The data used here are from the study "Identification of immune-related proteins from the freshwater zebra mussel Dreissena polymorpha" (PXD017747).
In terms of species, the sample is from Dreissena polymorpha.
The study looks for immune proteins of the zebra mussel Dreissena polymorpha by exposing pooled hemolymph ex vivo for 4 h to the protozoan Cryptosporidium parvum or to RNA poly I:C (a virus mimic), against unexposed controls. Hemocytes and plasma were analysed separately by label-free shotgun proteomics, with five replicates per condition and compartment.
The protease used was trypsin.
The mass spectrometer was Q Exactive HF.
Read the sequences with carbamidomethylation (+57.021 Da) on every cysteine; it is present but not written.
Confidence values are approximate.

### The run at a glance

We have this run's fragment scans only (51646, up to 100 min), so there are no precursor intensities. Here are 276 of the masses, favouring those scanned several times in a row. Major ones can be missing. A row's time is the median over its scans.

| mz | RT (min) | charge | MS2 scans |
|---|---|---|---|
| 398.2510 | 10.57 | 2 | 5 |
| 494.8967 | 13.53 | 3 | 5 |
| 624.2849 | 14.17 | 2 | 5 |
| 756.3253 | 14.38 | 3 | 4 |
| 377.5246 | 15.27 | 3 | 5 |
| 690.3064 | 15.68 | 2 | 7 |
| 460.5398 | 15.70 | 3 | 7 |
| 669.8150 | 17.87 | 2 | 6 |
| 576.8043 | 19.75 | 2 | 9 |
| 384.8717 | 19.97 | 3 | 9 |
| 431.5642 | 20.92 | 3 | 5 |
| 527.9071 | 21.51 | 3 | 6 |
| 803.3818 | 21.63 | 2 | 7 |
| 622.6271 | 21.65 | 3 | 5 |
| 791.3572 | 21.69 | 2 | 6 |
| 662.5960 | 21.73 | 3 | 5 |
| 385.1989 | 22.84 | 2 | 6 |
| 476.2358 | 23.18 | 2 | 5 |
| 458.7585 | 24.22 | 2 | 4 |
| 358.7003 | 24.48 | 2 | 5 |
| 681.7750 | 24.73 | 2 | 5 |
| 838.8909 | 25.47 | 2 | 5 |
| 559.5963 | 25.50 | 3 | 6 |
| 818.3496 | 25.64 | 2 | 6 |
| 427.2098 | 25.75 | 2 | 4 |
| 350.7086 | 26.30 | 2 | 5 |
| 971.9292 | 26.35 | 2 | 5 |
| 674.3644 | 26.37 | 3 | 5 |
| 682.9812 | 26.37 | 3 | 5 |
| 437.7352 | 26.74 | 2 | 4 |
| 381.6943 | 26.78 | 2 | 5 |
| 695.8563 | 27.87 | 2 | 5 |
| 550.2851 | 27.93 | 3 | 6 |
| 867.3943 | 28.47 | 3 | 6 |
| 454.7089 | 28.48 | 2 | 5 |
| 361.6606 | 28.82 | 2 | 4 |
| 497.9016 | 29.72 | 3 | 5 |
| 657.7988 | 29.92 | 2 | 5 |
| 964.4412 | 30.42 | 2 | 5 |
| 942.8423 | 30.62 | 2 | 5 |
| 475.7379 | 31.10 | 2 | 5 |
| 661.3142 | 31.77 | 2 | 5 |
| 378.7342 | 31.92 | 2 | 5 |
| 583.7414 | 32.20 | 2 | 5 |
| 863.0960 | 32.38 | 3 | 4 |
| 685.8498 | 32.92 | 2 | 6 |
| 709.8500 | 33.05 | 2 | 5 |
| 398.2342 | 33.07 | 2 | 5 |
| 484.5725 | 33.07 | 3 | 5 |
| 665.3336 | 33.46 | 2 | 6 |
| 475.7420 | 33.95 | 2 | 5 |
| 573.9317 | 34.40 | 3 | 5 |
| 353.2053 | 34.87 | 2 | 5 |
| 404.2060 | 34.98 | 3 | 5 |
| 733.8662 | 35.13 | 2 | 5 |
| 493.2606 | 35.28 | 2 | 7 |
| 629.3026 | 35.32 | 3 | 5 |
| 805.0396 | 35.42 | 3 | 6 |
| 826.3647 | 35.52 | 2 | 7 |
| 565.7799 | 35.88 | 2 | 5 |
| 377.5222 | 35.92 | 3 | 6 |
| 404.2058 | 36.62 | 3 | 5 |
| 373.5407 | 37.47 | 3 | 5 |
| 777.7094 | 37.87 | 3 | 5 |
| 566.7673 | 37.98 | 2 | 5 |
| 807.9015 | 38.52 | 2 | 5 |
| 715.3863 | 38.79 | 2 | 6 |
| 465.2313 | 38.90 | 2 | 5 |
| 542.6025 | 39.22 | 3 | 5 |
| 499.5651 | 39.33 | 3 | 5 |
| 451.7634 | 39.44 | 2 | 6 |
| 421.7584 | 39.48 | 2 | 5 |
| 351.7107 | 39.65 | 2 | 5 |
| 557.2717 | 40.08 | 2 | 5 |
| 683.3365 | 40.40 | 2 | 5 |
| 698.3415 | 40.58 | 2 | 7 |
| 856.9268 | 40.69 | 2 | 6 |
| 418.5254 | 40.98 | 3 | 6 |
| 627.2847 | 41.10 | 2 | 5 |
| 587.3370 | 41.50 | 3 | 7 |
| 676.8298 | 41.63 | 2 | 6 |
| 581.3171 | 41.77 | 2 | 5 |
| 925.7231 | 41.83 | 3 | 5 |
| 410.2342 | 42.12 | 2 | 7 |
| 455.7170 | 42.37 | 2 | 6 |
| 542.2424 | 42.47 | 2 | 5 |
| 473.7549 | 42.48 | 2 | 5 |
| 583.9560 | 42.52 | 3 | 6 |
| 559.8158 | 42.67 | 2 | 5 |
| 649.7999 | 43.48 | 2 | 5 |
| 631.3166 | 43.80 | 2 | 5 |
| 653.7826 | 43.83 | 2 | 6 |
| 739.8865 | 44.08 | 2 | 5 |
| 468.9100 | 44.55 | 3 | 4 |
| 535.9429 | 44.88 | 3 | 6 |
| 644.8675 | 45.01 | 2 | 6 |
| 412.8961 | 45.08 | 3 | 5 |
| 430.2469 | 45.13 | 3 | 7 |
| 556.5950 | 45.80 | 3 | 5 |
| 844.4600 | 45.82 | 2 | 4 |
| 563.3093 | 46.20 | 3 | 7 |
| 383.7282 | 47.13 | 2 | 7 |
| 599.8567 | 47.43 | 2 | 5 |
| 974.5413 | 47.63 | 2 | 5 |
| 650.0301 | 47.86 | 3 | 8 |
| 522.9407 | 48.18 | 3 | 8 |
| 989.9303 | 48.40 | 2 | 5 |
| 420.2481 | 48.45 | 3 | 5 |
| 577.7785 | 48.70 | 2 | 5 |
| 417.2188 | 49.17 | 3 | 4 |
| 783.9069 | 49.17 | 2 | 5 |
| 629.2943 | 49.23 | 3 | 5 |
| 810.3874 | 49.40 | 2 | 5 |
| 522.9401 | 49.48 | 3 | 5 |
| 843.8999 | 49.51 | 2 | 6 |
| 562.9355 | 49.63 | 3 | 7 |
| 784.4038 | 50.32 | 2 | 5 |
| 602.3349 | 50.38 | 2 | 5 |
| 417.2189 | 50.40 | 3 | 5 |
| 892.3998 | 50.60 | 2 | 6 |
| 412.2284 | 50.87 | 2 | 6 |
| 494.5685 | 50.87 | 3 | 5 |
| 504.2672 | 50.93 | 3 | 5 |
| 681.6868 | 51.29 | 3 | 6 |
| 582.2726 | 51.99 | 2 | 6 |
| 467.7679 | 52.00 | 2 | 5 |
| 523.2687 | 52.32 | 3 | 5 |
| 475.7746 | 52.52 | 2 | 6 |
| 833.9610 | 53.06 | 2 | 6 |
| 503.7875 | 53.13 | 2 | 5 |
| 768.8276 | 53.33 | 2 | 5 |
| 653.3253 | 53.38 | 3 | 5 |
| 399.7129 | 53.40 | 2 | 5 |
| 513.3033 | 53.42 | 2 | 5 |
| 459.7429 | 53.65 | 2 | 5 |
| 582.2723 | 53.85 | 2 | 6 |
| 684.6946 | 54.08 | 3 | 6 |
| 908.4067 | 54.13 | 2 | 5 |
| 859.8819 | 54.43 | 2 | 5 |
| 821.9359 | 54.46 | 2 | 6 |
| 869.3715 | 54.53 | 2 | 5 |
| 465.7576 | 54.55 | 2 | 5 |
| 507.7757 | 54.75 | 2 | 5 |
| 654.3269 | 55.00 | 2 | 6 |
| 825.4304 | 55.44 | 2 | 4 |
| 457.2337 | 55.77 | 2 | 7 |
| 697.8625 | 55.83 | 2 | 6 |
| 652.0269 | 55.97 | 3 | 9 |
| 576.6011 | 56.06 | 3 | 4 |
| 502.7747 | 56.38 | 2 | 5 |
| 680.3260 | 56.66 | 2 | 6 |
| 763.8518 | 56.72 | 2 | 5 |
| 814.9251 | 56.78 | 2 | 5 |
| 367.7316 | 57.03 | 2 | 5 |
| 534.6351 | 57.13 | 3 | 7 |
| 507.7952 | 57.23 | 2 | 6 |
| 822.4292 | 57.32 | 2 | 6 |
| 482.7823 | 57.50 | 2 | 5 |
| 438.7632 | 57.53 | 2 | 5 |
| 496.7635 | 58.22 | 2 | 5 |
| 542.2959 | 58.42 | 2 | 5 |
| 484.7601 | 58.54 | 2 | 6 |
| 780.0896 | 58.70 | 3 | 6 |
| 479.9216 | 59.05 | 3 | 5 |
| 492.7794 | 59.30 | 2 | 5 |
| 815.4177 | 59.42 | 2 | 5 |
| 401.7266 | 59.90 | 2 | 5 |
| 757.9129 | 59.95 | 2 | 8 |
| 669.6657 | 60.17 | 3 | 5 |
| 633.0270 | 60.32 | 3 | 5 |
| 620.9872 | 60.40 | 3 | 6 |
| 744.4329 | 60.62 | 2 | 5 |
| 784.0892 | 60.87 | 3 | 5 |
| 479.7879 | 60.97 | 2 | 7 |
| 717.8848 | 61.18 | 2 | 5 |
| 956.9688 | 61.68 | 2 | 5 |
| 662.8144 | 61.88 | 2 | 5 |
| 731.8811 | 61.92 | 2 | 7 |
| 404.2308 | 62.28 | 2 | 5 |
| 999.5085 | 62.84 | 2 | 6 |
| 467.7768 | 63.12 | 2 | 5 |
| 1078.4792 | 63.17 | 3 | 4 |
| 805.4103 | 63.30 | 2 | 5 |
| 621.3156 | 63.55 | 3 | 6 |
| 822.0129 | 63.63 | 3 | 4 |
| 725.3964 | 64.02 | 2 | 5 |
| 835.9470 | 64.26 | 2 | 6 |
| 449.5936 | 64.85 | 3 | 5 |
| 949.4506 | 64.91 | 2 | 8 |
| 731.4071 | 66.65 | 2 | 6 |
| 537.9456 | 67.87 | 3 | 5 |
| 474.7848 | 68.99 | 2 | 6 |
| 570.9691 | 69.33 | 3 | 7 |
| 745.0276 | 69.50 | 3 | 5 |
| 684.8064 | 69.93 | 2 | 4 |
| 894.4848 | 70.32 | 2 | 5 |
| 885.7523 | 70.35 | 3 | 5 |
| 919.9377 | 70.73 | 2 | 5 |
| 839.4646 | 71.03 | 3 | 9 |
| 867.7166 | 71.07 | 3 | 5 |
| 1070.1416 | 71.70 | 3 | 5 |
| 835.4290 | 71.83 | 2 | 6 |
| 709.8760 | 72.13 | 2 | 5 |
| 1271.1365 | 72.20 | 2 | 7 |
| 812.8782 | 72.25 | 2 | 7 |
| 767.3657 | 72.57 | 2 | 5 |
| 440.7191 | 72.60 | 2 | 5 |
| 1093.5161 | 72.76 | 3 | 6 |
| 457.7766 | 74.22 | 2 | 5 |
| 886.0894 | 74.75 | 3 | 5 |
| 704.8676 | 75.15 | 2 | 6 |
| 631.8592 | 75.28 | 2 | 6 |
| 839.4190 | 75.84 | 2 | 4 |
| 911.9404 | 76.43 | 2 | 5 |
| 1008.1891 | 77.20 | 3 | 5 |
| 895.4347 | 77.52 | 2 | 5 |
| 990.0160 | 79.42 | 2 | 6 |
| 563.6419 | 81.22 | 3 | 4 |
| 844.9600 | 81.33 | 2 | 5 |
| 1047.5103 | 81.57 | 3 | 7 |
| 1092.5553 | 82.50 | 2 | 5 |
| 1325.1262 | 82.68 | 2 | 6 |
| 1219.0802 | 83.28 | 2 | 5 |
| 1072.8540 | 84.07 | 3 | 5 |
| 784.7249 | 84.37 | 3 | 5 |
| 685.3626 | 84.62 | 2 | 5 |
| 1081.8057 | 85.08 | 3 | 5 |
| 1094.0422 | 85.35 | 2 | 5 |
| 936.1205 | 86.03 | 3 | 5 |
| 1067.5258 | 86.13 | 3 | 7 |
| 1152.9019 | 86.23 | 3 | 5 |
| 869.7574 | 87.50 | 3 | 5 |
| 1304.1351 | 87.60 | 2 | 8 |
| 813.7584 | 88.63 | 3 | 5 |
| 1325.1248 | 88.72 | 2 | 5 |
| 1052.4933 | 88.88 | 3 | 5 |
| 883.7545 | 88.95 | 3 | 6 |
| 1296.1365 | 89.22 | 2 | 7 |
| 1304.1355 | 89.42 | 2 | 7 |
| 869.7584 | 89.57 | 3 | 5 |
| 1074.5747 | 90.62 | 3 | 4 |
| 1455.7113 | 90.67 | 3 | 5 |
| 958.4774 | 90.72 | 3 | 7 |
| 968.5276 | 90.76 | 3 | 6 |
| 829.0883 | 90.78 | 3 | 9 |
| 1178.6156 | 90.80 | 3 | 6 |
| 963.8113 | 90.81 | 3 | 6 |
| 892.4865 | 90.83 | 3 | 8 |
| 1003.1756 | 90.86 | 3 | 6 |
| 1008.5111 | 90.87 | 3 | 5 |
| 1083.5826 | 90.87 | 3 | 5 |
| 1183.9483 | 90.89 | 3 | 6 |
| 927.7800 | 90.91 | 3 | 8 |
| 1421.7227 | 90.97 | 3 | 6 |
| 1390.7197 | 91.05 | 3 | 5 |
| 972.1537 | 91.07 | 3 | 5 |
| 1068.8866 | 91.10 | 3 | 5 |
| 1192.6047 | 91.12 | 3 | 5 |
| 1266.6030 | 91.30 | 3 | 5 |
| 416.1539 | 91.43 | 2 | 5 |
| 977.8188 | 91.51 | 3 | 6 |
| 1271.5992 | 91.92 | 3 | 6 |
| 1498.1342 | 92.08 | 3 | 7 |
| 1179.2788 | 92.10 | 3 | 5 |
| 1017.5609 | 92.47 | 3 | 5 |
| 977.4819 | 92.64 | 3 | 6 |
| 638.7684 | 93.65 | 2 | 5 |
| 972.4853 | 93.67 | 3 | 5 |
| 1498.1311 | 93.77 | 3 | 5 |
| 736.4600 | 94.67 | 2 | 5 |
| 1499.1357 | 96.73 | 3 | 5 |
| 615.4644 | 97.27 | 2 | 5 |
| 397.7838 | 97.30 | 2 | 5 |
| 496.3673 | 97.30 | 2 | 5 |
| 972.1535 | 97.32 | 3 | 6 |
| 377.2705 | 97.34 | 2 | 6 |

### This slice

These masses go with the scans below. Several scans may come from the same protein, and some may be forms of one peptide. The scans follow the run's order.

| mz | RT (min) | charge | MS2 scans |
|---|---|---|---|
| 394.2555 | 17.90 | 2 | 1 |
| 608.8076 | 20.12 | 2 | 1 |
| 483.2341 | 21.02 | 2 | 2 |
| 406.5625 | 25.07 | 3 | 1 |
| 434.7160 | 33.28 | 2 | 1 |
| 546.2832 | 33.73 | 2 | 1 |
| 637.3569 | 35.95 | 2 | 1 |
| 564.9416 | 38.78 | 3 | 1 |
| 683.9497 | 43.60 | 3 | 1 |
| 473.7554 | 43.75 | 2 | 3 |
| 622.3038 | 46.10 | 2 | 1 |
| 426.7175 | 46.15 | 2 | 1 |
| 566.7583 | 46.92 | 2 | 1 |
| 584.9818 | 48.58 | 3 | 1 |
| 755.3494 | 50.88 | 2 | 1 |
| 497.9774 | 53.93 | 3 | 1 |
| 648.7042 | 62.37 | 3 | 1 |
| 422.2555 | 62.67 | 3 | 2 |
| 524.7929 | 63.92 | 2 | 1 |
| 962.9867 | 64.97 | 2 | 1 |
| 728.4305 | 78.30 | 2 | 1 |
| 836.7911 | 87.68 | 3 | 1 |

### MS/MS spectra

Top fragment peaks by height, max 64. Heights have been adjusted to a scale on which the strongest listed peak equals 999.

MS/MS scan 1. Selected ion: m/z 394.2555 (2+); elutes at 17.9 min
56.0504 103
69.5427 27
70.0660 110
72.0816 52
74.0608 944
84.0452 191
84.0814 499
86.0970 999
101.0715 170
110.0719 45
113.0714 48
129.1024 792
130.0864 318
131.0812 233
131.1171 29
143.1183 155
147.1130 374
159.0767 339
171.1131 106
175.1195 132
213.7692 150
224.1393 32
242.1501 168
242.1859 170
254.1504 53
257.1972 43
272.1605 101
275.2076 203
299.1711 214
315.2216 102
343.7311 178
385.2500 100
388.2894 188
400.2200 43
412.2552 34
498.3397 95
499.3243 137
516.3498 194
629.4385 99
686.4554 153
Ion assignments: y1 (147.11) | y2 (275.21) | y3 (388.29) | y4 (516.35) | y5 (629.44) | y5²⁺ (315.22) | y6 (686.46) | y6²⁺ (343.73) | b2 (159.08) | b3 (272.16) | b4 (400.22) | y1-H2O (129.10) | y1-NH3 (130.09) | y2-H2O (257.20) | y4-H2O (498.34) | y4-NH3 (499.32) | b3-H2O (254.15) | a1 (74.06) | a2 (131.08) | precursor-H2O²⁺ (385.25) | int GL-CO (143.12) | int GL (171.11) | int LQ (242.15) | int LK (242.19) | int GLQ (299.17) | int GLQL (412.26) | immonium Q-NH3 (84.05) | immonium K-NH3 (84.08) | immonium L/I (86.10) | immonium Q (101.07)
Top candidate: TGLQLKK [0.99]
From: Uncharacterized protein (DPMN_138175, A0A9D4JFD3)

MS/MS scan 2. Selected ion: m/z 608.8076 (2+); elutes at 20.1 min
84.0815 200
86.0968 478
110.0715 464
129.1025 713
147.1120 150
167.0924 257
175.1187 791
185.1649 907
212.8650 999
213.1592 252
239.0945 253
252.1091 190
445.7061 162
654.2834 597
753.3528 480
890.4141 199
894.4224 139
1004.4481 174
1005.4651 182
Ion assignments: y1 (175.12) | y5 (654.28) | y6 (753.35) | y7 (890.41) | y7²⁺ (445.71) | y8 (1004.45) | b2 (213.16) | a2 (185.16) | int NH (252.11) | immonium L/I (86.10) | immonium H (110.07)
Top candidate: VLNHVYNSDR [0.95]
From: Uncharacterized protein (DPMN_095794, A0A9D4LA15)

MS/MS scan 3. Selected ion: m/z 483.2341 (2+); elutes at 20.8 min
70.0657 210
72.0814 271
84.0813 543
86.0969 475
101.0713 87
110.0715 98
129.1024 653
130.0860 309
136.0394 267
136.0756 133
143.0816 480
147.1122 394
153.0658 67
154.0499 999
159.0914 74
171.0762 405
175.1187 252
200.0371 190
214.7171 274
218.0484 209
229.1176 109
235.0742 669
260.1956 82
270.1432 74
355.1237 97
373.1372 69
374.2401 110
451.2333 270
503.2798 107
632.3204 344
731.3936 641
Ion assignments: y1 (147.11) | y2 (260.20) | y3 (374.24) | y4 (503.28) | y5 (632.32) | y6 (731.39) | b2 (235.07) | y1-H2O (129.10) | y1-NH3 (130.09) | b2-CH4SO (171.08) | b3-CH4SO (270.14) | precursor-CH4SO²⁺ (451.23) | immonium V (72.08) | immonium K-NH3 (84.08) | immonium L/I (86.10)
Top candidate: SM[Oxidation]VEENLK [0.98]
From: C1q domain-containing protein (DPMN_192722, A0A9D4BH43)

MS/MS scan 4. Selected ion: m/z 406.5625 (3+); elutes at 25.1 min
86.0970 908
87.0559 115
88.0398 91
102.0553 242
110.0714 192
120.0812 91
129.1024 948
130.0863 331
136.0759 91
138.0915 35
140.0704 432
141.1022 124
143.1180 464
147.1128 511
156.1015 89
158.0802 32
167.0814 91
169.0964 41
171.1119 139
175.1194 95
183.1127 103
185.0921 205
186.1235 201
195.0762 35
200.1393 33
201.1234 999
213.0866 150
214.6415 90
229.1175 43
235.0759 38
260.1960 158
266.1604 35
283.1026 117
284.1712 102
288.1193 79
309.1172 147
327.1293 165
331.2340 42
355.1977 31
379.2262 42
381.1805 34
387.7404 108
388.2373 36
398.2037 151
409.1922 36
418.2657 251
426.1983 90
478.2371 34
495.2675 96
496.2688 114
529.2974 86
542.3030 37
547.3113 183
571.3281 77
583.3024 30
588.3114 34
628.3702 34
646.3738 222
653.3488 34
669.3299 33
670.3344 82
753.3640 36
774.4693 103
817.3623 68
Ion assignments: y1 (147.11) | y2 (260.20) | y3 (331.23) | y4 (418.27) | y5 (547.31) | y6 (646.37) | y7 (774.47) | y7²⁺ (387.74) | y1-H2O (129.10) | y1-NH3 (130.09) | y4-NH3²⁺ (201.12) | y5-H2O (529.30) | y6-H2O (628.37) | y7-NH3²⁺ (379.23) | b2-H2O (213.09) | b3-H2O (327.13) | b4-H2O (426.20) | a1 (102.06) | int VE (229.12) | int ESA (288.12) | immonium L/I (86.10) | immonium N (87.06)
Top candidate: ETNVKVESAIK [0.50] / ETNVKVESALK [0.50]
These differ only by I and L, which have the same mass.
From: Uncharacterized protein (DPMN_138175, A0A9D4JFD3)

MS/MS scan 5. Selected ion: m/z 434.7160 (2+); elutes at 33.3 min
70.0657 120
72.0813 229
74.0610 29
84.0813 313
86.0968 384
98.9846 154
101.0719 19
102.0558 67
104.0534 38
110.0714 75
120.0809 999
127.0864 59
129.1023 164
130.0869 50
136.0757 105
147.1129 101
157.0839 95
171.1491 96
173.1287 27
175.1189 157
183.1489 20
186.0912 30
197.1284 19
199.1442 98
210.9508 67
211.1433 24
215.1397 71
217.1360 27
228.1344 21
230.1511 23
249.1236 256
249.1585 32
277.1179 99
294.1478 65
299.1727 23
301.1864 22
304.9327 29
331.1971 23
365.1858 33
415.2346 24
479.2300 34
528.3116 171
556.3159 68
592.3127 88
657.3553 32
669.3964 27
Ion assignments: y1 (147.11) | y2 (294.15) | y3 (365.19) | y4 (479.23) | y5 (592.31) | b2 (277.12) | y1-H2O (129.10) | y1-NH3 (130.09) | y2-CH4SO (230.15) | y3-CH4SO (301.19) | y5-CH4SO (528.31) | y6-CH4SO (657.36) | a2 (249.12) | int LN (228.13) | int LNA (299.17) | immonium K-NH3 (84.08) | immonium L/I (86.10) | immonium E (102.06) | immonium M (104.05) | immonium F (120.08)
Top candidate: FELNAM[Oxidation]K [0.99]
From: C1q domain-containing protein (DPMN_192722, A0A9D4BH43)

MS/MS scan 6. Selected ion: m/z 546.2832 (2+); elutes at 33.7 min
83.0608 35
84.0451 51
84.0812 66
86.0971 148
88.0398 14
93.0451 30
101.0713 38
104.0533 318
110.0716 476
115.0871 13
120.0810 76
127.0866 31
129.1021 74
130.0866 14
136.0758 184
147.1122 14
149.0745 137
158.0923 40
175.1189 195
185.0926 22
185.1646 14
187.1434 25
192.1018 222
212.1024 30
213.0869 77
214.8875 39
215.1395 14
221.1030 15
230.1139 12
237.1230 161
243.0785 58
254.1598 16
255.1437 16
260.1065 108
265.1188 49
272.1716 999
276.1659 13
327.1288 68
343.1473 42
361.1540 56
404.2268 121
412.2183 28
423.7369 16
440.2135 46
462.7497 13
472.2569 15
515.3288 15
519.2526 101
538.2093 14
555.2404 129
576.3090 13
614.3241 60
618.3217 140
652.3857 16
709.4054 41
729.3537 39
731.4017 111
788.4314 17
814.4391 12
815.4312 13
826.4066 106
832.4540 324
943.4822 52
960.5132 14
Ion assignments: y1 (175.12) | y2 (276.17) | y3 (404.23) | y4 (519.25) | y5 (618.32) | y6 (731.40) | y7 (832.45) | y8 (960.51) | b2 (260.11) | b3 (361.15) | y1-NH3 (158.09) | y7-H2O (814.44) | y7-NH3 (815.43) | y8-NH3 (943.48) | b2-NH3 (243.08) | b3-H2O (343.15) | immonium Q-NH3 (84.05) | immonium L/I (86.10) | immonium D (88.04) | immonium Q (101.07) | immonium M (104.05)
Top candidate: MQTLVDQTR [0.90]
From: C1q domain-containing protein (DPMN_192722, A0A9D4BH43)

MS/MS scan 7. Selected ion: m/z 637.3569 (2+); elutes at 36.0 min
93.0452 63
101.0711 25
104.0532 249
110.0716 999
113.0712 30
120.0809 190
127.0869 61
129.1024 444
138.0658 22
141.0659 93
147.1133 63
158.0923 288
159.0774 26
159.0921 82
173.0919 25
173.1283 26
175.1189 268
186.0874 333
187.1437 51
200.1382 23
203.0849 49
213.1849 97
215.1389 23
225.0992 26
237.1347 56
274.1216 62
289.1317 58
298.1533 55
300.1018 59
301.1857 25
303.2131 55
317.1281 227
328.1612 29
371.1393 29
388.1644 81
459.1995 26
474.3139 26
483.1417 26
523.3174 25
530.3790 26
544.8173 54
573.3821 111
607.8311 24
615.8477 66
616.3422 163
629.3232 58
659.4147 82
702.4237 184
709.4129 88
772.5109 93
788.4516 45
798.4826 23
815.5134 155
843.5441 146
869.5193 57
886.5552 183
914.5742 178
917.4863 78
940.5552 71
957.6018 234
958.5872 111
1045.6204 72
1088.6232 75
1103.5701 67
Ion assignments: y1 (175.12) | y2 (303.21) | y3 (474.31) | y4 (573.38) | y5 (702.42) | y6 (815.51) | y7 (886.56) | y9 (1088.62) | y9²⁺ (544.82) | b2 (186.09) | b3 (317.13) | b4 (388.16) | b5 (459.20) | y6-NH3 (798.48) | y7-NH3 (869.52) | y8-NH3 (940.56) | b3-NH3 (300.10) | b4-NH3 (371.14) | a2 (158.09) | a3 (289.13) | int AM (203.08) | int AMA (274.12) | immonium M (104.05)
Top candidate: NAMAALEVK[Carbamyl]KR [0.85] / another sequence or form [0.15]
From: C1q domain-containing protein (DPMN_192722, A0A9D4BH43)

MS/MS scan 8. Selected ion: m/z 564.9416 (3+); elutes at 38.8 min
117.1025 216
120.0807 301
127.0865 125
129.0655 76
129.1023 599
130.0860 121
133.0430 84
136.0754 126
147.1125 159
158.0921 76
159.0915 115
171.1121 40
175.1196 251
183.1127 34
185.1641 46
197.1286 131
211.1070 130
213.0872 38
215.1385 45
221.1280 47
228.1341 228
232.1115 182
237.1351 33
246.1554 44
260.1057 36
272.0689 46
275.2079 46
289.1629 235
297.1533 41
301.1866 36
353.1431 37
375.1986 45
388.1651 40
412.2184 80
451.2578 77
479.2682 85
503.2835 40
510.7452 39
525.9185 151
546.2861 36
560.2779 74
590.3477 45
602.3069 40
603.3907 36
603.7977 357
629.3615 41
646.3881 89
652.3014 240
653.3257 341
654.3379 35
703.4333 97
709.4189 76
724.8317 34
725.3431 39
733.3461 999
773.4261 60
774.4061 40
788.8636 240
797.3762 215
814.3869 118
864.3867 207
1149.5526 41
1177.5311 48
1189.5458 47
Ion assignments: y1 (175.12) | y2 (289.16) | y5 (652.30) | y7 (864.39) | y8²⁺ (510.75) | y9²⁺ (560.28) | y10²⁺ (603.80) | y11²⁺ (653.33) | y12²⁺ (733.35) | y13²⁺ (797.38) | b2 (228.13) | b3 (388.17) | y1-NH3 (158.09) | y10-NH3 (1189.55) | y12-NH3²⁺ (724.83) | y13-NH3²⁺ (788.86) | b2-NH3 (211.11) | int PD (213.09) | int CV-CO (232.11) | int CV (260.11) | immonium F (120.08) | immonium C(cam) (133.04)
Top candidate: VQCVSVRPDSFENR [0.99]
From: MYG1 (DPMN_000785, A0A9D4RSG2)

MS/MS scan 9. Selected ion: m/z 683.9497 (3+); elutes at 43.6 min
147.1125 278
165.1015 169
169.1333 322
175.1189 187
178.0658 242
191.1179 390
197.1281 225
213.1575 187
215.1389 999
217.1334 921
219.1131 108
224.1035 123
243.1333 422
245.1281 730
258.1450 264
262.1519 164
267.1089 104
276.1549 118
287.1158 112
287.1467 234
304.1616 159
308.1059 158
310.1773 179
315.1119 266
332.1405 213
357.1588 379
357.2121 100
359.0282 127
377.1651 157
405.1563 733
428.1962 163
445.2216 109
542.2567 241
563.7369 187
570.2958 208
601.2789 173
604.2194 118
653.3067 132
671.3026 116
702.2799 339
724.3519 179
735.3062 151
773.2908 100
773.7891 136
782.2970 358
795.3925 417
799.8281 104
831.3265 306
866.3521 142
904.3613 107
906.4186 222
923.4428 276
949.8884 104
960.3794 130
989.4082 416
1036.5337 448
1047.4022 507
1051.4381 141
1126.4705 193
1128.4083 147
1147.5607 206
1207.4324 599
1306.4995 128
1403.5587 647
Ion assignments: y1 (147.11) | y2 (276.15) | y4 (542.26) | y5 (671.30) | y6 (831.33) | y7 (960.38) | y8 (1047.40) | y9 (1207.43) | y9²⁺ (604.22) | y10 (1306.50) | y11 (1403.56) | y11²⁺ (702.28) | y12²⁺ (782.30) | y14²⁺ (904.36) | b2 (243.13) | y2-H2O (258.15) | y12-H2O²⁺ (773.29) | y12-NH3²⁺ (773.79) | a2 (215.14) | int CPV (357.16) | int PFC (405.16) | int PFCPV (601.28)
Top candidate: LEPFCPVCSECEHEEK [0.99]
From: C1q domain-containing protein (DPMN_192722, A0A9D4BH43)

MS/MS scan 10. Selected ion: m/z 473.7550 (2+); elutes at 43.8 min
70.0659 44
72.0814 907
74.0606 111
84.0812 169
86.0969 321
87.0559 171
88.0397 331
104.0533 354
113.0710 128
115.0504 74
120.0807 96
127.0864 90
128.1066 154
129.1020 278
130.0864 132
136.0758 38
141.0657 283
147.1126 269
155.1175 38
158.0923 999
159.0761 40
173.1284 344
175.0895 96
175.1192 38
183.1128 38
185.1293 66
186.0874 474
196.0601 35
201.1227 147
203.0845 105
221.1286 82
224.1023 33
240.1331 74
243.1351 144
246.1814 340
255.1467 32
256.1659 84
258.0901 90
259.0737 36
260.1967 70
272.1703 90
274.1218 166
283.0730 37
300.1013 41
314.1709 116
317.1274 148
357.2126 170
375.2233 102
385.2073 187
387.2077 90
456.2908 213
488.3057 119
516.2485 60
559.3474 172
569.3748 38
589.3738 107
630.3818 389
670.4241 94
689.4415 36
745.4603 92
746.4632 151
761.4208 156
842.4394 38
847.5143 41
Relative to scan 7, this peptide measures about 327.20 Da lighter. Recurring here: scan 7's b2 and b3. Moved by the same mass: scan 7's y3 to 147.11 (y1 here), y4 to 246.18 (y2 here), y5 to 375.22 (y3 here), y6 to 488.31 (y4 here), y7 to 559.35 (y5 here).
Ion assignments: y1 (147.11) | y2 (246.18) | y3 (375.22) | y4 (488.31) | y5 (559.35) | y6 (630.38) | y7 (761.42) | b2 (186.09) | b3 (317.13) | y1-H2O (129.10) | y1-NH3 (130.09) | y3-H2O (357.21) | b3-NH3 (300.10) | a1 (87.06) | a2 (158.09) | int AM-CO (175.09) | int AL (185.13) | int AM (203.08) | int LE (243.14) | int AAL (256.17) | int AMA (274.12) | int ALE (314.17) | int AALE (385.21) | int MAAL (387.21) | immonium V (72.08) | immonium K-NH3 (84.08) | immonium L/I (86.10) | immonium M (104.05)
Top candidate: NAMAALEVK [0.99]
From: C1q domain-containing protein (DPMN_192722, A0A9D4BH43)

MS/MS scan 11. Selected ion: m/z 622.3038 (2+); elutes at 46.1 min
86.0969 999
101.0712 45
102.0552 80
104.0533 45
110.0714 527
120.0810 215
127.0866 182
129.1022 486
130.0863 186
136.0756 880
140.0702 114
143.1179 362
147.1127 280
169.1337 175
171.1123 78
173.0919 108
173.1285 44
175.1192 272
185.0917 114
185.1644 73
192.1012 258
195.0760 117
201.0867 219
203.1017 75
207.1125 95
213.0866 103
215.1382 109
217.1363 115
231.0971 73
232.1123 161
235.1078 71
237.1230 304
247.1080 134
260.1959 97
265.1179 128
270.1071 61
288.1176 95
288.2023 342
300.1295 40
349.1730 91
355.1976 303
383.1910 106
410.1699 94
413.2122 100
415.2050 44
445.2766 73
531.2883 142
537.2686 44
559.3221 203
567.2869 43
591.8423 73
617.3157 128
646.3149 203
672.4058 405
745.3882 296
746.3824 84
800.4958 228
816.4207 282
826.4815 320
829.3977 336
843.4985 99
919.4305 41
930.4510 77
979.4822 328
Ion assignments: y1 (175.12) | y2 (288.20) | y4 (531.29) | y5 (646.31) | y6 (745.39) | y7 (816.42) | y8 (979.48) | b2 (265.12) | b2-H2O (247.11) | b3-H2O (410.17) | a2 (237.12) | immonium L/I (86.10) | immonium Q (101.07) | immonium Y (136.08)
Top candidate: YTYAVDQDLR [0.99]
From: Di-N-acetylchitobiase (DPMN_062221, A0A9D4HJ44)

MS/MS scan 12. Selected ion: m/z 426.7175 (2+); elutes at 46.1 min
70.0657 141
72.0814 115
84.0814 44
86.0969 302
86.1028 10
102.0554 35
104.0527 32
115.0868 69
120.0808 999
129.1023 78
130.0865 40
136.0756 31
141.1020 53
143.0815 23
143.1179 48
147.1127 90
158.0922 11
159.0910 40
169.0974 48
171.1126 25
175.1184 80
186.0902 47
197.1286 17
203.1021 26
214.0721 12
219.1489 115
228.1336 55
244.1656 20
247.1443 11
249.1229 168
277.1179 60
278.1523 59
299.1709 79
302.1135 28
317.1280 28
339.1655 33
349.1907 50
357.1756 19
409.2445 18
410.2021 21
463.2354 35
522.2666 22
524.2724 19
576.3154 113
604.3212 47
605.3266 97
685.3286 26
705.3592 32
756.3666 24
Relative to scan 5, the neutral mass is about 16.00 Da lighter. Shared peaks include scan 5's b2 and y1. Moved by the same mass: that scan's y2 to 278.15, y3 to 349.19, y4 to 463.24, y5 to 576.32.
Ion assignments: y1 (147.11) | y2 (278.15) | y3 (349.19) | y4 (463.24) | y5 (576.32) | y6 (705.36) | b2 (277.12) | y1-H2O (129.10) | y1-NH3 (130.09) | a2 (249.12) | int LN (228.13) | int LNA (299.17) | int NAM (317.13) | int ELN-H2O (339.17) | int ELN (357.18) | immonium K-NH3 (84.08) | immonium L/I (86.10) | immonium E (102.06) | immonium M (104.05) | immonium F (120.08)
Top candidate: FELNAMK [0.99]
From: C1q domain-containing protein (DPMN_192722, A0A9D4BH43)

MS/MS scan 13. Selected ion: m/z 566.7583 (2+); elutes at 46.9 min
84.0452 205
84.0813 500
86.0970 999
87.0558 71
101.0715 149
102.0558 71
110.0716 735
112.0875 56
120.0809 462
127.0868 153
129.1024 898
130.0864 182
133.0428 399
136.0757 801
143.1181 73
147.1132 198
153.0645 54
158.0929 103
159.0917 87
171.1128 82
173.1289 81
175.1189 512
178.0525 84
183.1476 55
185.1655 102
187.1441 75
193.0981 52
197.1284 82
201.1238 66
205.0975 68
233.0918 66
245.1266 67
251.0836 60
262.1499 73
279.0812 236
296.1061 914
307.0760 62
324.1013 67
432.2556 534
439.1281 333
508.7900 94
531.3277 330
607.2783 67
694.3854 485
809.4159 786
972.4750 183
Ion assignments: y1 (175.12) | y2 (262.15) | y4 (432.26) | y5 (531.33) | y6 (694.39) | y7 (809.42) | y8 (972.48) | b2 (324.10) | b3 (439.13) | y1-NH3 (158.09) | y2-NH3 (245.13) | a1 (133.04) | a2 (296.11) | int GL-CO (143.12) | int GL (171.11) | int LS-CO (173.13) | int LS (201.12) | immonium L/I (86.10) | immonium R-NH3 (112.09) | immonium Y (136.08)
Top candidate: CYDYVGLSR [0.99]
From: Di-N-acetylchitobiase (DPMN_062221, A0A9D4HJ44)

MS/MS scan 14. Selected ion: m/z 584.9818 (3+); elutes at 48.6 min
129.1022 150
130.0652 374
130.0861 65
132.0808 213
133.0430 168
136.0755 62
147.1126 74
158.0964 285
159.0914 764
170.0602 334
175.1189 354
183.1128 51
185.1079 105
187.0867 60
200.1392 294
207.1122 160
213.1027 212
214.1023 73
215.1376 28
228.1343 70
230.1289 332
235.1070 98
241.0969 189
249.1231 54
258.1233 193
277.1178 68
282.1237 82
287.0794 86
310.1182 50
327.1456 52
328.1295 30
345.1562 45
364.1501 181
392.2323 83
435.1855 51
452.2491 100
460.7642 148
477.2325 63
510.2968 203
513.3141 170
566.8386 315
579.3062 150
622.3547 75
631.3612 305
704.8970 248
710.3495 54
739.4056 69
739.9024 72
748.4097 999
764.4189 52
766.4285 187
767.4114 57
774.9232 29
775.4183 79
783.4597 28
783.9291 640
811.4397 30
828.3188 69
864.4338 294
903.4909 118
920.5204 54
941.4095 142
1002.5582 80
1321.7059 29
Ion assignments: y1 (175.12) | y4 (513.31) | y7 (783.46) | y7²⁺ (392.23) | y8 (920.52) | y8²⁺ (460.76) | y9²⁺ (510.30) | y10²⁺ (566.84) | y11²⁺ (631.36) | y12²⁺ (704.90) | y13²⁺ (748.41) | y14²⁺ (783.93) | b2 (258.12) | b3 (345.16) | y7-NH3 (766.43) | y8-NH3 (903.49) | y8-NH3²⁺ (452.25) | y9-NH3 (1002.56) | y11-H2O²⁺ (622.35) | y13-H2O²⁺ (739.41) | y13-NH3²⁺ (739.90) | y14-H2O²⁺ (774.92) | y14-NH3²⁺ (775.42) | b3-H2O (327.15) | a2 (230.13) | precursor-NH3³⁺ (579.31) | int SF-CO (207.11) | int SF (235.11) | int FE-CO (249.12) | int FE (277.12) | int SFE (364.15) | int ASFE (435.19) | int SFEI (477.23) | immonium W (159.09)
Top candidate: WASFEIVHGGRPLQR [0.99]
From: C1q domain-containing protein (DPMN_192722, A0A9D4BH43)

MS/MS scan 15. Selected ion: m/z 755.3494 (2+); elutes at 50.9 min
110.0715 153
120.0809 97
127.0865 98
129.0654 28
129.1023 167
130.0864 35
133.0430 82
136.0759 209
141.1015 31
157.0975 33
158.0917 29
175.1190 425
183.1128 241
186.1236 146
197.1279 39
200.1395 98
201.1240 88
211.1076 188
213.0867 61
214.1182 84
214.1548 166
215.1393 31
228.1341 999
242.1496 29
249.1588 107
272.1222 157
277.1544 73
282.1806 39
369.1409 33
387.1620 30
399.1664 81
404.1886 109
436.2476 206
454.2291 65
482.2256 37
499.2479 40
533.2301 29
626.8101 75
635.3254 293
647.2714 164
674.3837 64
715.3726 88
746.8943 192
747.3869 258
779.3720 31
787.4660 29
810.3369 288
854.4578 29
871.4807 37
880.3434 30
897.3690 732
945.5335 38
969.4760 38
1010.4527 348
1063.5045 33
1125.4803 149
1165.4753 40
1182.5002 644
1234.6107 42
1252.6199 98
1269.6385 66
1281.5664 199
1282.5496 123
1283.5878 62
Ion assignments: y1 (175.12) | y3 (404.19) | y4 (533.23) | y5 (647.27) | y6 (810.34) | y7 (897.37) | y8 (1010.45) | y9 (1125.48) | y10 (1182.50) | y11 (1281.57) | b2 (228.13) | b5 (499.25) | y1-NH3 (158.09) | y3-NH3 (387.16) | y7-NH3 (880.34) | y10-NH3 (1165.48) | b2-NH3 (211.11) | b5-NH3 (482.23) | a2 (200.14) | int VG-CO (129.10) | int VG (157.10) | int IS-H2O (183.11) | int NV-CO (186.12) | int IS (201.12) | int NV (214.12) | int VGD (272.12) | immonium Y (136.08)
Top candidate: LNVGDISYNENDR picked at isotope +1 [0.90]
From: C1q domain-containing protein (DPMN_192722, A0A9D4BH43)

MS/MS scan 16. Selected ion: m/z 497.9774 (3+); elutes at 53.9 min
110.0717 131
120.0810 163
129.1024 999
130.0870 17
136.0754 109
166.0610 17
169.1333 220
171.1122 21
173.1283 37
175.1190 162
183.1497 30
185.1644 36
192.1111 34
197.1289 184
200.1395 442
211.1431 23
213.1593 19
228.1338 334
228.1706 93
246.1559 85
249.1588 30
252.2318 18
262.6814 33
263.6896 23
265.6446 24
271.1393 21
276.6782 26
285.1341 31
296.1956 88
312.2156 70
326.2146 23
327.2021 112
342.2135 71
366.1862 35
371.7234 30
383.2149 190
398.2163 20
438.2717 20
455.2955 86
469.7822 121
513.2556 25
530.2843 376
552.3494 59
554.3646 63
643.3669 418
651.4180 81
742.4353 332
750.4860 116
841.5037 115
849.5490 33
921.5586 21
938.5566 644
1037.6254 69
Ion assignments: y1 (175.12) | y2 (246.16) | y3 (383.21) | y3²⁺ (192.11) | y4 (530.28) | y4²⁺ (265.64) | y5 (643.37) | y6 (742.44) | y6²⁺ (371.72) | y7 (841.50) | y8 (938.56) | y8²⁺ (469.78) | y9 (1037.63) | b2 (228.17) | b3 (342.21) | b4 (455.30) | b5 (554.36) | b6 (651.42) | b6²⁺ (326.21) | b7 (750.49) | b8 (849.55) | y3-NH3 (366.19) | y4-NH3 (513.26) | b2-NH3 (211.14) | b4-NH3 (438.27) | int VP-CO (169.13) | int IV-CO (185.16) | int VP (197.13) | int NI-CO (200.14) | int IV (213.16) | int NI (228.13) | int FH (285.13) | int VPV (296.20) | int NIV (327.20) | int LFH (398.22) | immonium H (110.07) | immonium F (120.08)
Top candidate: VKNIVPVVLFHAR [0.98]
From: C1q domain-containing protein (DPMN_192722, A0A9D4BH43)

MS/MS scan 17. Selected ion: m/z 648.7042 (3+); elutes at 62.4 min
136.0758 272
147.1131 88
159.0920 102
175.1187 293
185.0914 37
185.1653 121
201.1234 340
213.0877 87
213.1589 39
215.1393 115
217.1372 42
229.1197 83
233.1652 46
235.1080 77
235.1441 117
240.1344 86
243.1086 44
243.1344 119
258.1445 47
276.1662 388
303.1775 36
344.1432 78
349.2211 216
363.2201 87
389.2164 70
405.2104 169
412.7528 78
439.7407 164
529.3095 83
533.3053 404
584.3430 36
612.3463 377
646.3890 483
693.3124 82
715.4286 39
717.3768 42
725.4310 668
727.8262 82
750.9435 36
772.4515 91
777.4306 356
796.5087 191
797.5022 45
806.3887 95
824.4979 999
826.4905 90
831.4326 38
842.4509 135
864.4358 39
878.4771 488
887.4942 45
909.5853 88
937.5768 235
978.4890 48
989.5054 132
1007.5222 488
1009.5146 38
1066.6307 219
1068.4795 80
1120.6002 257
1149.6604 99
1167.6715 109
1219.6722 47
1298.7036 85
Ion assignments: y1 (175.12) | y2 (276.17) | y3 (405.21) | y4 (533.31) | y5 (646.39) | y6 (777.43) | y6²⁺ (389.22) | y7 (878.48) | y7²⁺ (439.74) | y8 (1007.52) | y9 (1120.60) | y10 (1219.67) | b2 (213.16) | b5 (612.35) | b6 (725.43) | b6²⁺ (363.22) | b7 (824.50) | b7²⁺ (412.75) | b8 (937.58) | b9 (1066.63) | b10 (1167.67) | b10²⁺ (584.34) | b11 (1298.70) | y8-H2O (989.51) | b10-H2O (1149.66) | a2 (185.17) | a7 (796.51) | a8 (909.59) | int EL-CO (215.14) | int KE-H2O (240.13) | int EL (243.13) | int KE (258.14)
Top candidate: VLRNELVIETMLKETR [0.99]
From: Uncharacterized protein (DPMN_138175, A0A9D4JFD3)

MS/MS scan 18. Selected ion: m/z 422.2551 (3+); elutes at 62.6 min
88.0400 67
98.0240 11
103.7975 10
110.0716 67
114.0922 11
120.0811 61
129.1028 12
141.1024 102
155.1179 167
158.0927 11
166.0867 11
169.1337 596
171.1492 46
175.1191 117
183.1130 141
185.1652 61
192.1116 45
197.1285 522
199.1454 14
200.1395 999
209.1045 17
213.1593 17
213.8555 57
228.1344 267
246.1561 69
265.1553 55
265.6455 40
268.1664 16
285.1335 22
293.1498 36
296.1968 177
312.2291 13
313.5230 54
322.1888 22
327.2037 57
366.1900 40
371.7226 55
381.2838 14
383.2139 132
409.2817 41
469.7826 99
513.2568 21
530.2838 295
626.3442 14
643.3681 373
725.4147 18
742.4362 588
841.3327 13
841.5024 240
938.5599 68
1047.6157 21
Against scan 16, this peptide measures about 227.17 Da lighter. Shared peaks include scan 16's y4, y4²⁺, y5, y6, y6²⁺, y7, y8 and y8²⁺. Moved by the same mass: that scan's b4 to 228.13 (b2 here), b5 to 327.20 (b3 here).
Ion assignments: y1 (175.12) | y2 (246.16) | y3 (383.21) | y3²⁺ (192.11) | y4 (530.28) | y4²⁺ (265.65) | y5 (643.37) | y5²⁺ (322.19) | y6 (742.44) | y6²⁺ (371.72) | y7 (841.50) | y8 (938.56) | y8²⁺ (469.78) | y8³⁺ (313.52) | b2 (228.13) | b3 (327.20) | y1-NH3 (158.09) | y3-NH3 (366.19) | y4-NH3 (513.26) | y5-NH3 (626.34) | y6-NH3 (725.41) | a2 (200.14) | int VP-CO (169.13) | int VV-CO (171.15) | int IV-CO (185.17) | int VP (197.13) | int VV (199.15) | int HA (209.10) | int IV (213.16) | int FH (285.13) | int VPV (296.20) | int VVL (312.23) | int IVPV (409.28) | immonium H (110.07) | immonium F (120.08)
Top candidate: NIVPVVLFHAR [0.99]
From: C1q domain-containing protein (DPMN_192722, A0A9D4BH43)

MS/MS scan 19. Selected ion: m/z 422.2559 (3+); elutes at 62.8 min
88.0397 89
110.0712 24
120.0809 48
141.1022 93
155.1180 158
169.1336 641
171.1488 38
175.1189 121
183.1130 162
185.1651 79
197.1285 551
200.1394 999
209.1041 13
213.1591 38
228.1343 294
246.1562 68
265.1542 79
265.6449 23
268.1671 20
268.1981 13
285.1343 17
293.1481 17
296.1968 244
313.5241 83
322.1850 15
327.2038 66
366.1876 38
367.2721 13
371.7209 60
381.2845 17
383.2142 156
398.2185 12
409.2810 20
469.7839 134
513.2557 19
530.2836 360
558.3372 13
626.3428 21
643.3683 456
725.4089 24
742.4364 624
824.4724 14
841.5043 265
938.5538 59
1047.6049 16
The same precursor as scan 18 and at about the same time. The peaks in common include scan 18's y5, y5²⁺, y6, y6²⁺, y7, y8, y8²⁺ and y8³⁺.
Ion assignments: y1 (175.12) | y2 (246.16) | y3 (383.21) | y4 (530.28) | y4²⁺ (265.64) | y5 (643.37) | y5²⁺ (322.19) | y6 (742.44) | y6²⁺ (371.72) | y7 (841.50) | y8 (938.55) | y8²⁺ (469.78) | y8³⁺ (313.52) | b2 (228.13) | b3 (327.20) | y3-NH3 (366.19) | y4-NH3 (513.26) | y5-NH3 (626.34) | y6-NH3 (725.41) | y7-NH3 (824.47) | a2 (200.14) | int VP-CO (169.13) | int IV-CO (185.17) | int VP (197.13) | int HA (209.10) | int IV (213.16) | int FH (285.13) | int VPV (296.20) | int LFH (398.22) | int IVPV (409.28) | immonium H (110.07) | immonium F (120.08)
Top candidate: NIVPVVLFHAR [0.99]
From: C1q domain-containing protein (DPMN_192722, A0A9D4BH43)

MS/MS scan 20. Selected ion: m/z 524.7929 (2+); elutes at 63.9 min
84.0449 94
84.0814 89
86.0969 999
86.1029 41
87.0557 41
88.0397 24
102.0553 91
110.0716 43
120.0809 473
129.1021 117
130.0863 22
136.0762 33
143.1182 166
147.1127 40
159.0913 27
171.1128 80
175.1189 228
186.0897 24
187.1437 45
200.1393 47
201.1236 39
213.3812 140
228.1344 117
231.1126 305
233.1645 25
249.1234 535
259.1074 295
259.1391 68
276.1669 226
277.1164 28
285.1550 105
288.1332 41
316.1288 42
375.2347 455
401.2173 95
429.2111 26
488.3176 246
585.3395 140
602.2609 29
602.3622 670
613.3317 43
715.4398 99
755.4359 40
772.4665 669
Ion assignments: y1 (175.12) | y2 (276.17) | y3 (375.23) | y4 (488.32) | y5 (602.36) | y6 (715.44) | y7 (772.47) | b2 (277.12) | y2-NH3 (259.14) | y5-NH3 (585.34) | y7-NH3 (755.44) | b2-H2O (259.11) | b3-H2O (316.13) | b4-H2O (429.21) | a1 (102.06) | a2 (249.12) | int GL-CO (143.12) | int GL (171.11) | int LN-CO (200.14) | int VT (201.12) | int LN (228.13) | int GLN (285.16) | immonium E-H2O (84.04) | immonium L/I (86.10) | immonium N (87.06) | immonium F (120.08)
Top candidate: EFGLNIVTR [0.99]
From: Uncharacterized protein (DPMN_095794, A0A9D4LA15)

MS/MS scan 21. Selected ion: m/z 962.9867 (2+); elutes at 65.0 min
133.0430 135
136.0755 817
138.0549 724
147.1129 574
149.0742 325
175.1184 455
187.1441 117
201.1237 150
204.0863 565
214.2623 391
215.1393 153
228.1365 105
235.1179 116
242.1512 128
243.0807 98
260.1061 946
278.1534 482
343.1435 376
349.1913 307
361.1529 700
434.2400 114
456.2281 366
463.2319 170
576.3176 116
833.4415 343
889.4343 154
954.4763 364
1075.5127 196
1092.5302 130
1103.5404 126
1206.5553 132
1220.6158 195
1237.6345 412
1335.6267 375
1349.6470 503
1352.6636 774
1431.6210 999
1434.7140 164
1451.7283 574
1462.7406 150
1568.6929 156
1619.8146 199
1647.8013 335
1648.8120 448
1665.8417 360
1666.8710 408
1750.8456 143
Compared with scan 6, this peptide measures about 833.41 Da heavier. Shared peaks include scan 6's b2 and b3. Shifted by that mass: scan 6's y3 to 1237.63 (y10 here), y4 to 1352.66 (y11 here), y5 to 1451.73 (y12 here), y7 to 1665.84 (y14 here).
Ion assignments: y1 (147.11) | y2 (278.15) | y3 (349.19) | y4 (463.23) | y5 (576.32) | y10 (1237.63) | y11 (1352.66) | y12 (1451.73) | y14 (1665.84) | y14²⁺ (833.44) | b2 (260.11) | b3 (361.15) | b10 (1220.62) | b11 (1349.65) | b12 (1462.74) | b14 (1647.80) | y11-NH3 (1335.63) | y12-NH3 (1434.71) | y14-NH3 (1648.81) | b2-NH3 (243.08) | b3-H2O (343.14) | b4-H2O (456.23) | a14 (1619.81) | precursor-NH3²⁺ (954.48) | int TL-CO (187.14) | int TL (215.14) | int LN (228.14)
Top candidate: MQTLVDQTRFELNAMK [0.99]
From: C1q domain-containing protein (DPMN_192722, A0A9D4BH43)

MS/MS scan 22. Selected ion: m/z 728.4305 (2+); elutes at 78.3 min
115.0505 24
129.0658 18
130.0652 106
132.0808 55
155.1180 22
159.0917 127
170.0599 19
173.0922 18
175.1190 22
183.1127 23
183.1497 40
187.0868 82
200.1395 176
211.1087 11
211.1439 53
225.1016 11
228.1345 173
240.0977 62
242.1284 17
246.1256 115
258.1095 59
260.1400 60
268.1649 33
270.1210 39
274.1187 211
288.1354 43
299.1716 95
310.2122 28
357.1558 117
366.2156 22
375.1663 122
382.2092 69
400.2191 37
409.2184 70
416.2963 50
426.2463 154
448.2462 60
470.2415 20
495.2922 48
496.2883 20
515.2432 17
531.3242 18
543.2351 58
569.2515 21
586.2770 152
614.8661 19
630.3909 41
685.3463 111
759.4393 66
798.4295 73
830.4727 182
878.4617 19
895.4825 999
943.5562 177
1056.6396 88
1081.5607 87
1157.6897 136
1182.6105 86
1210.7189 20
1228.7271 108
Ion assignments: y3 (416.30) | y4 (531.32) | y5 (630.39) | y6 (759.44) | y7 (830.47) | y8 (943.56) | y9 (1056.64) | y10 (1157.69) | y11 (1228.73) | y11²⁺ (614.87) | b2 (228.13) | b3 (299.17) | b4 (400.22) | y11-H2O (1210.72) | b2-NH3 (211.11) | b4-H2O (382.21) | b5-H2O (495.29) | a2 (200.14)
Top candidate: NLATLLAEVDRLK [0.75] / another sequence or form [0.25]

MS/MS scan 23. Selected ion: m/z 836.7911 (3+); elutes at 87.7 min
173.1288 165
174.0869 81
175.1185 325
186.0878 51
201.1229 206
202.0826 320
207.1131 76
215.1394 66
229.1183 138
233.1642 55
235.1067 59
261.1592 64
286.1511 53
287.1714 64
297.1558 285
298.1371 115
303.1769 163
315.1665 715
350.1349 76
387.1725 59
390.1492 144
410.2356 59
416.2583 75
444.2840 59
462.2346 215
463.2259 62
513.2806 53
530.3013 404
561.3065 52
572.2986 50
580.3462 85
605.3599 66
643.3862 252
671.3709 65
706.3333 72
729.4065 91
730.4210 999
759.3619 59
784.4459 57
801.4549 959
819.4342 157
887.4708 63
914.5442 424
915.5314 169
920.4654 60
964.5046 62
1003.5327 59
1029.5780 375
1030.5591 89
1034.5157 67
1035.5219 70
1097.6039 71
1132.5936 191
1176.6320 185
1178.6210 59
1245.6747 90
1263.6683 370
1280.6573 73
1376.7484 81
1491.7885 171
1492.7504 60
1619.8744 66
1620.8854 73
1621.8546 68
Ion assignments: y1 (175.12) | y2 (303.18) | y3 (416.26) | y4 (530.30) | y5 (643.39) | y6 (730.42) | y7 (801.45) | y8 (914.54) | y9 (1029.58) | y10 (1176.63) | y11 (1263.67) | y12 (1376.75) | y13 (1491.79) | y14 (1619.87) | y19²⁺ (1097.60) | b2 (202.08) | b3 (315.17) | b4 (462.23) | b5 (561.31) | b10 (1132.59) | b11 (1245.67) | y2-NH3 (286.15) | y4-NH3 (513.28) | y7-NH3 (784.45) | b3-H2O (297.16) | b3-NH3 (298.14) | b7-NH3 (759.36) | a2 (174.09) | a3 (287.17) | int SL-CO (173.13) | int SL (201.12) | int SF-CO (207.11) | int TI (215.14) | int DI (229.12) | int LF-CO (233.16) | int SF (235.11) | int LF (261.16) | int SFD (350.13) | y14 isotope (1620.89)
Top candidate: NSLFVNTIKDISFDLASLNIQR [0.99]
From: Peroxidase (DPMN_172076, A0A9D4E0B5)

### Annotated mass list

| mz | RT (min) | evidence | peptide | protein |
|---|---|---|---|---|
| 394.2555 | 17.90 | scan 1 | TGLQLKK | Uncharacterized protein (A0A9D4JFD3) |
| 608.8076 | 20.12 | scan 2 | VLNHVYNSDR | Uncharacterized protein (A0A9D4LA15) |
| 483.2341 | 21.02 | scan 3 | SM[Oxidation]VEENLK | C1q domain-containing protein (A0A9D4BH43) |
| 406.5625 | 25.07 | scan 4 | ETNVKVESAIK (I or L uncertain) | Uncharacterized protein (A0A9D4JFD3) |
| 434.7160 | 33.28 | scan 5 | FELNAM[Oxidation]K | C1q domain-containing protein (A0A9D4BH43) |
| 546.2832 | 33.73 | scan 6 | MQTLVDQTR | C1q domain-containing protein (A0A9D4BH43) |
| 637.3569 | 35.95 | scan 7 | NAMAALEVK[Carbamyl]KR | C1q domain-containing protein (A0A9D4BH43) |
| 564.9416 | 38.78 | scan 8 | VQCVSVRPDSFENR | MYG1 (A0A9D4RSG2) |
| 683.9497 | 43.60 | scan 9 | LEPFCPVCSECEHEEK | C1q domain-containing protein (A0A9D4BH43) |
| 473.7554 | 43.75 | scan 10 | NAMAALEVK | C1q domain-containing protein (A0A9D4BH43) |
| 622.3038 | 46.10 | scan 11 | YTYAVDQDLR | Di-N-acetylchitobiase (A0A9D4HJ44) |
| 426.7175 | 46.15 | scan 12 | FELNAMK | C1q domain-containing protein (A0A9D4BH43) |
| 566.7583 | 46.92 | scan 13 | CYDYVGLSR | Di-N-acetylchitobiase (A0A9D4HJ44) |
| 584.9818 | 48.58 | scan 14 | WASFEIVHGGRPLQR | C1q domain-containing protein (A0A9D4BH43) |
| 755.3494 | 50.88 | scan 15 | LNVGDISYNENDR picked at isotope +1 | C1q domain-containing protein (A0A9D4BH43) |
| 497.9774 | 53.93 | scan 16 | VKNIVPVVLFHAR | C1q domain-containing protein (A0A9D4BH43) |
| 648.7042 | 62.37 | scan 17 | VLRNELVIETMLKETR | Uncharacterized protein (A0A9D4JFD3) |
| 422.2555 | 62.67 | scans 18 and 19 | NIVPVVLFHAR | C1q domain-containing protein (A0A9D4BH43) |
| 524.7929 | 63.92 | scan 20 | EFGLNIVTR | Uncharacterized protein (A0A9D4LA15) |
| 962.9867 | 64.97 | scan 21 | MQTLVDQTRFELNAMK | C1q domain-containing protein (A0A9D4BH43) |
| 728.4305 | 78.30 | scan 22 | NLATLLAEVDRLK (uncertain) | - |
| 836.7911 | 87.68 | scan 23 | NSLFVNTIKDISFDLASLNIQR | Peroxidase (A0A9D4E0B5) |

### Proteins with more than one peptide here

- Scans 1, 4 and 17: 3 peptides of Uncharacterized protein (DPMN_138175, A0A9D4JFD3). These scans cover residues 41-67 and 148-154 of its 163 residues.
- Scans 2 and 20: 2 peptides of Uncharacterized protein (DPMN_095794, A0A9D4LA15). These scans cover residues 225-233 and 319-328 of its 340 residues.
- Scans 3, 5, 6, 7, 9, 10, 12, 14, 15, 16, 18, 19 and 21: 11 peptides of C1q domain-containing protein (DPMN_192722, A0A9D4BH43). These scans cover residues 17-32, 56-63, 74-84, 90-131 and 173-187 of its 242 residues.
- Scans 11 and 13: 2 peptides of Di-N-acetylchitobiase (DPMN_062221, A0A9D4HJ44). These scans cover residues 189-197 and 337-346 of its 389 residues.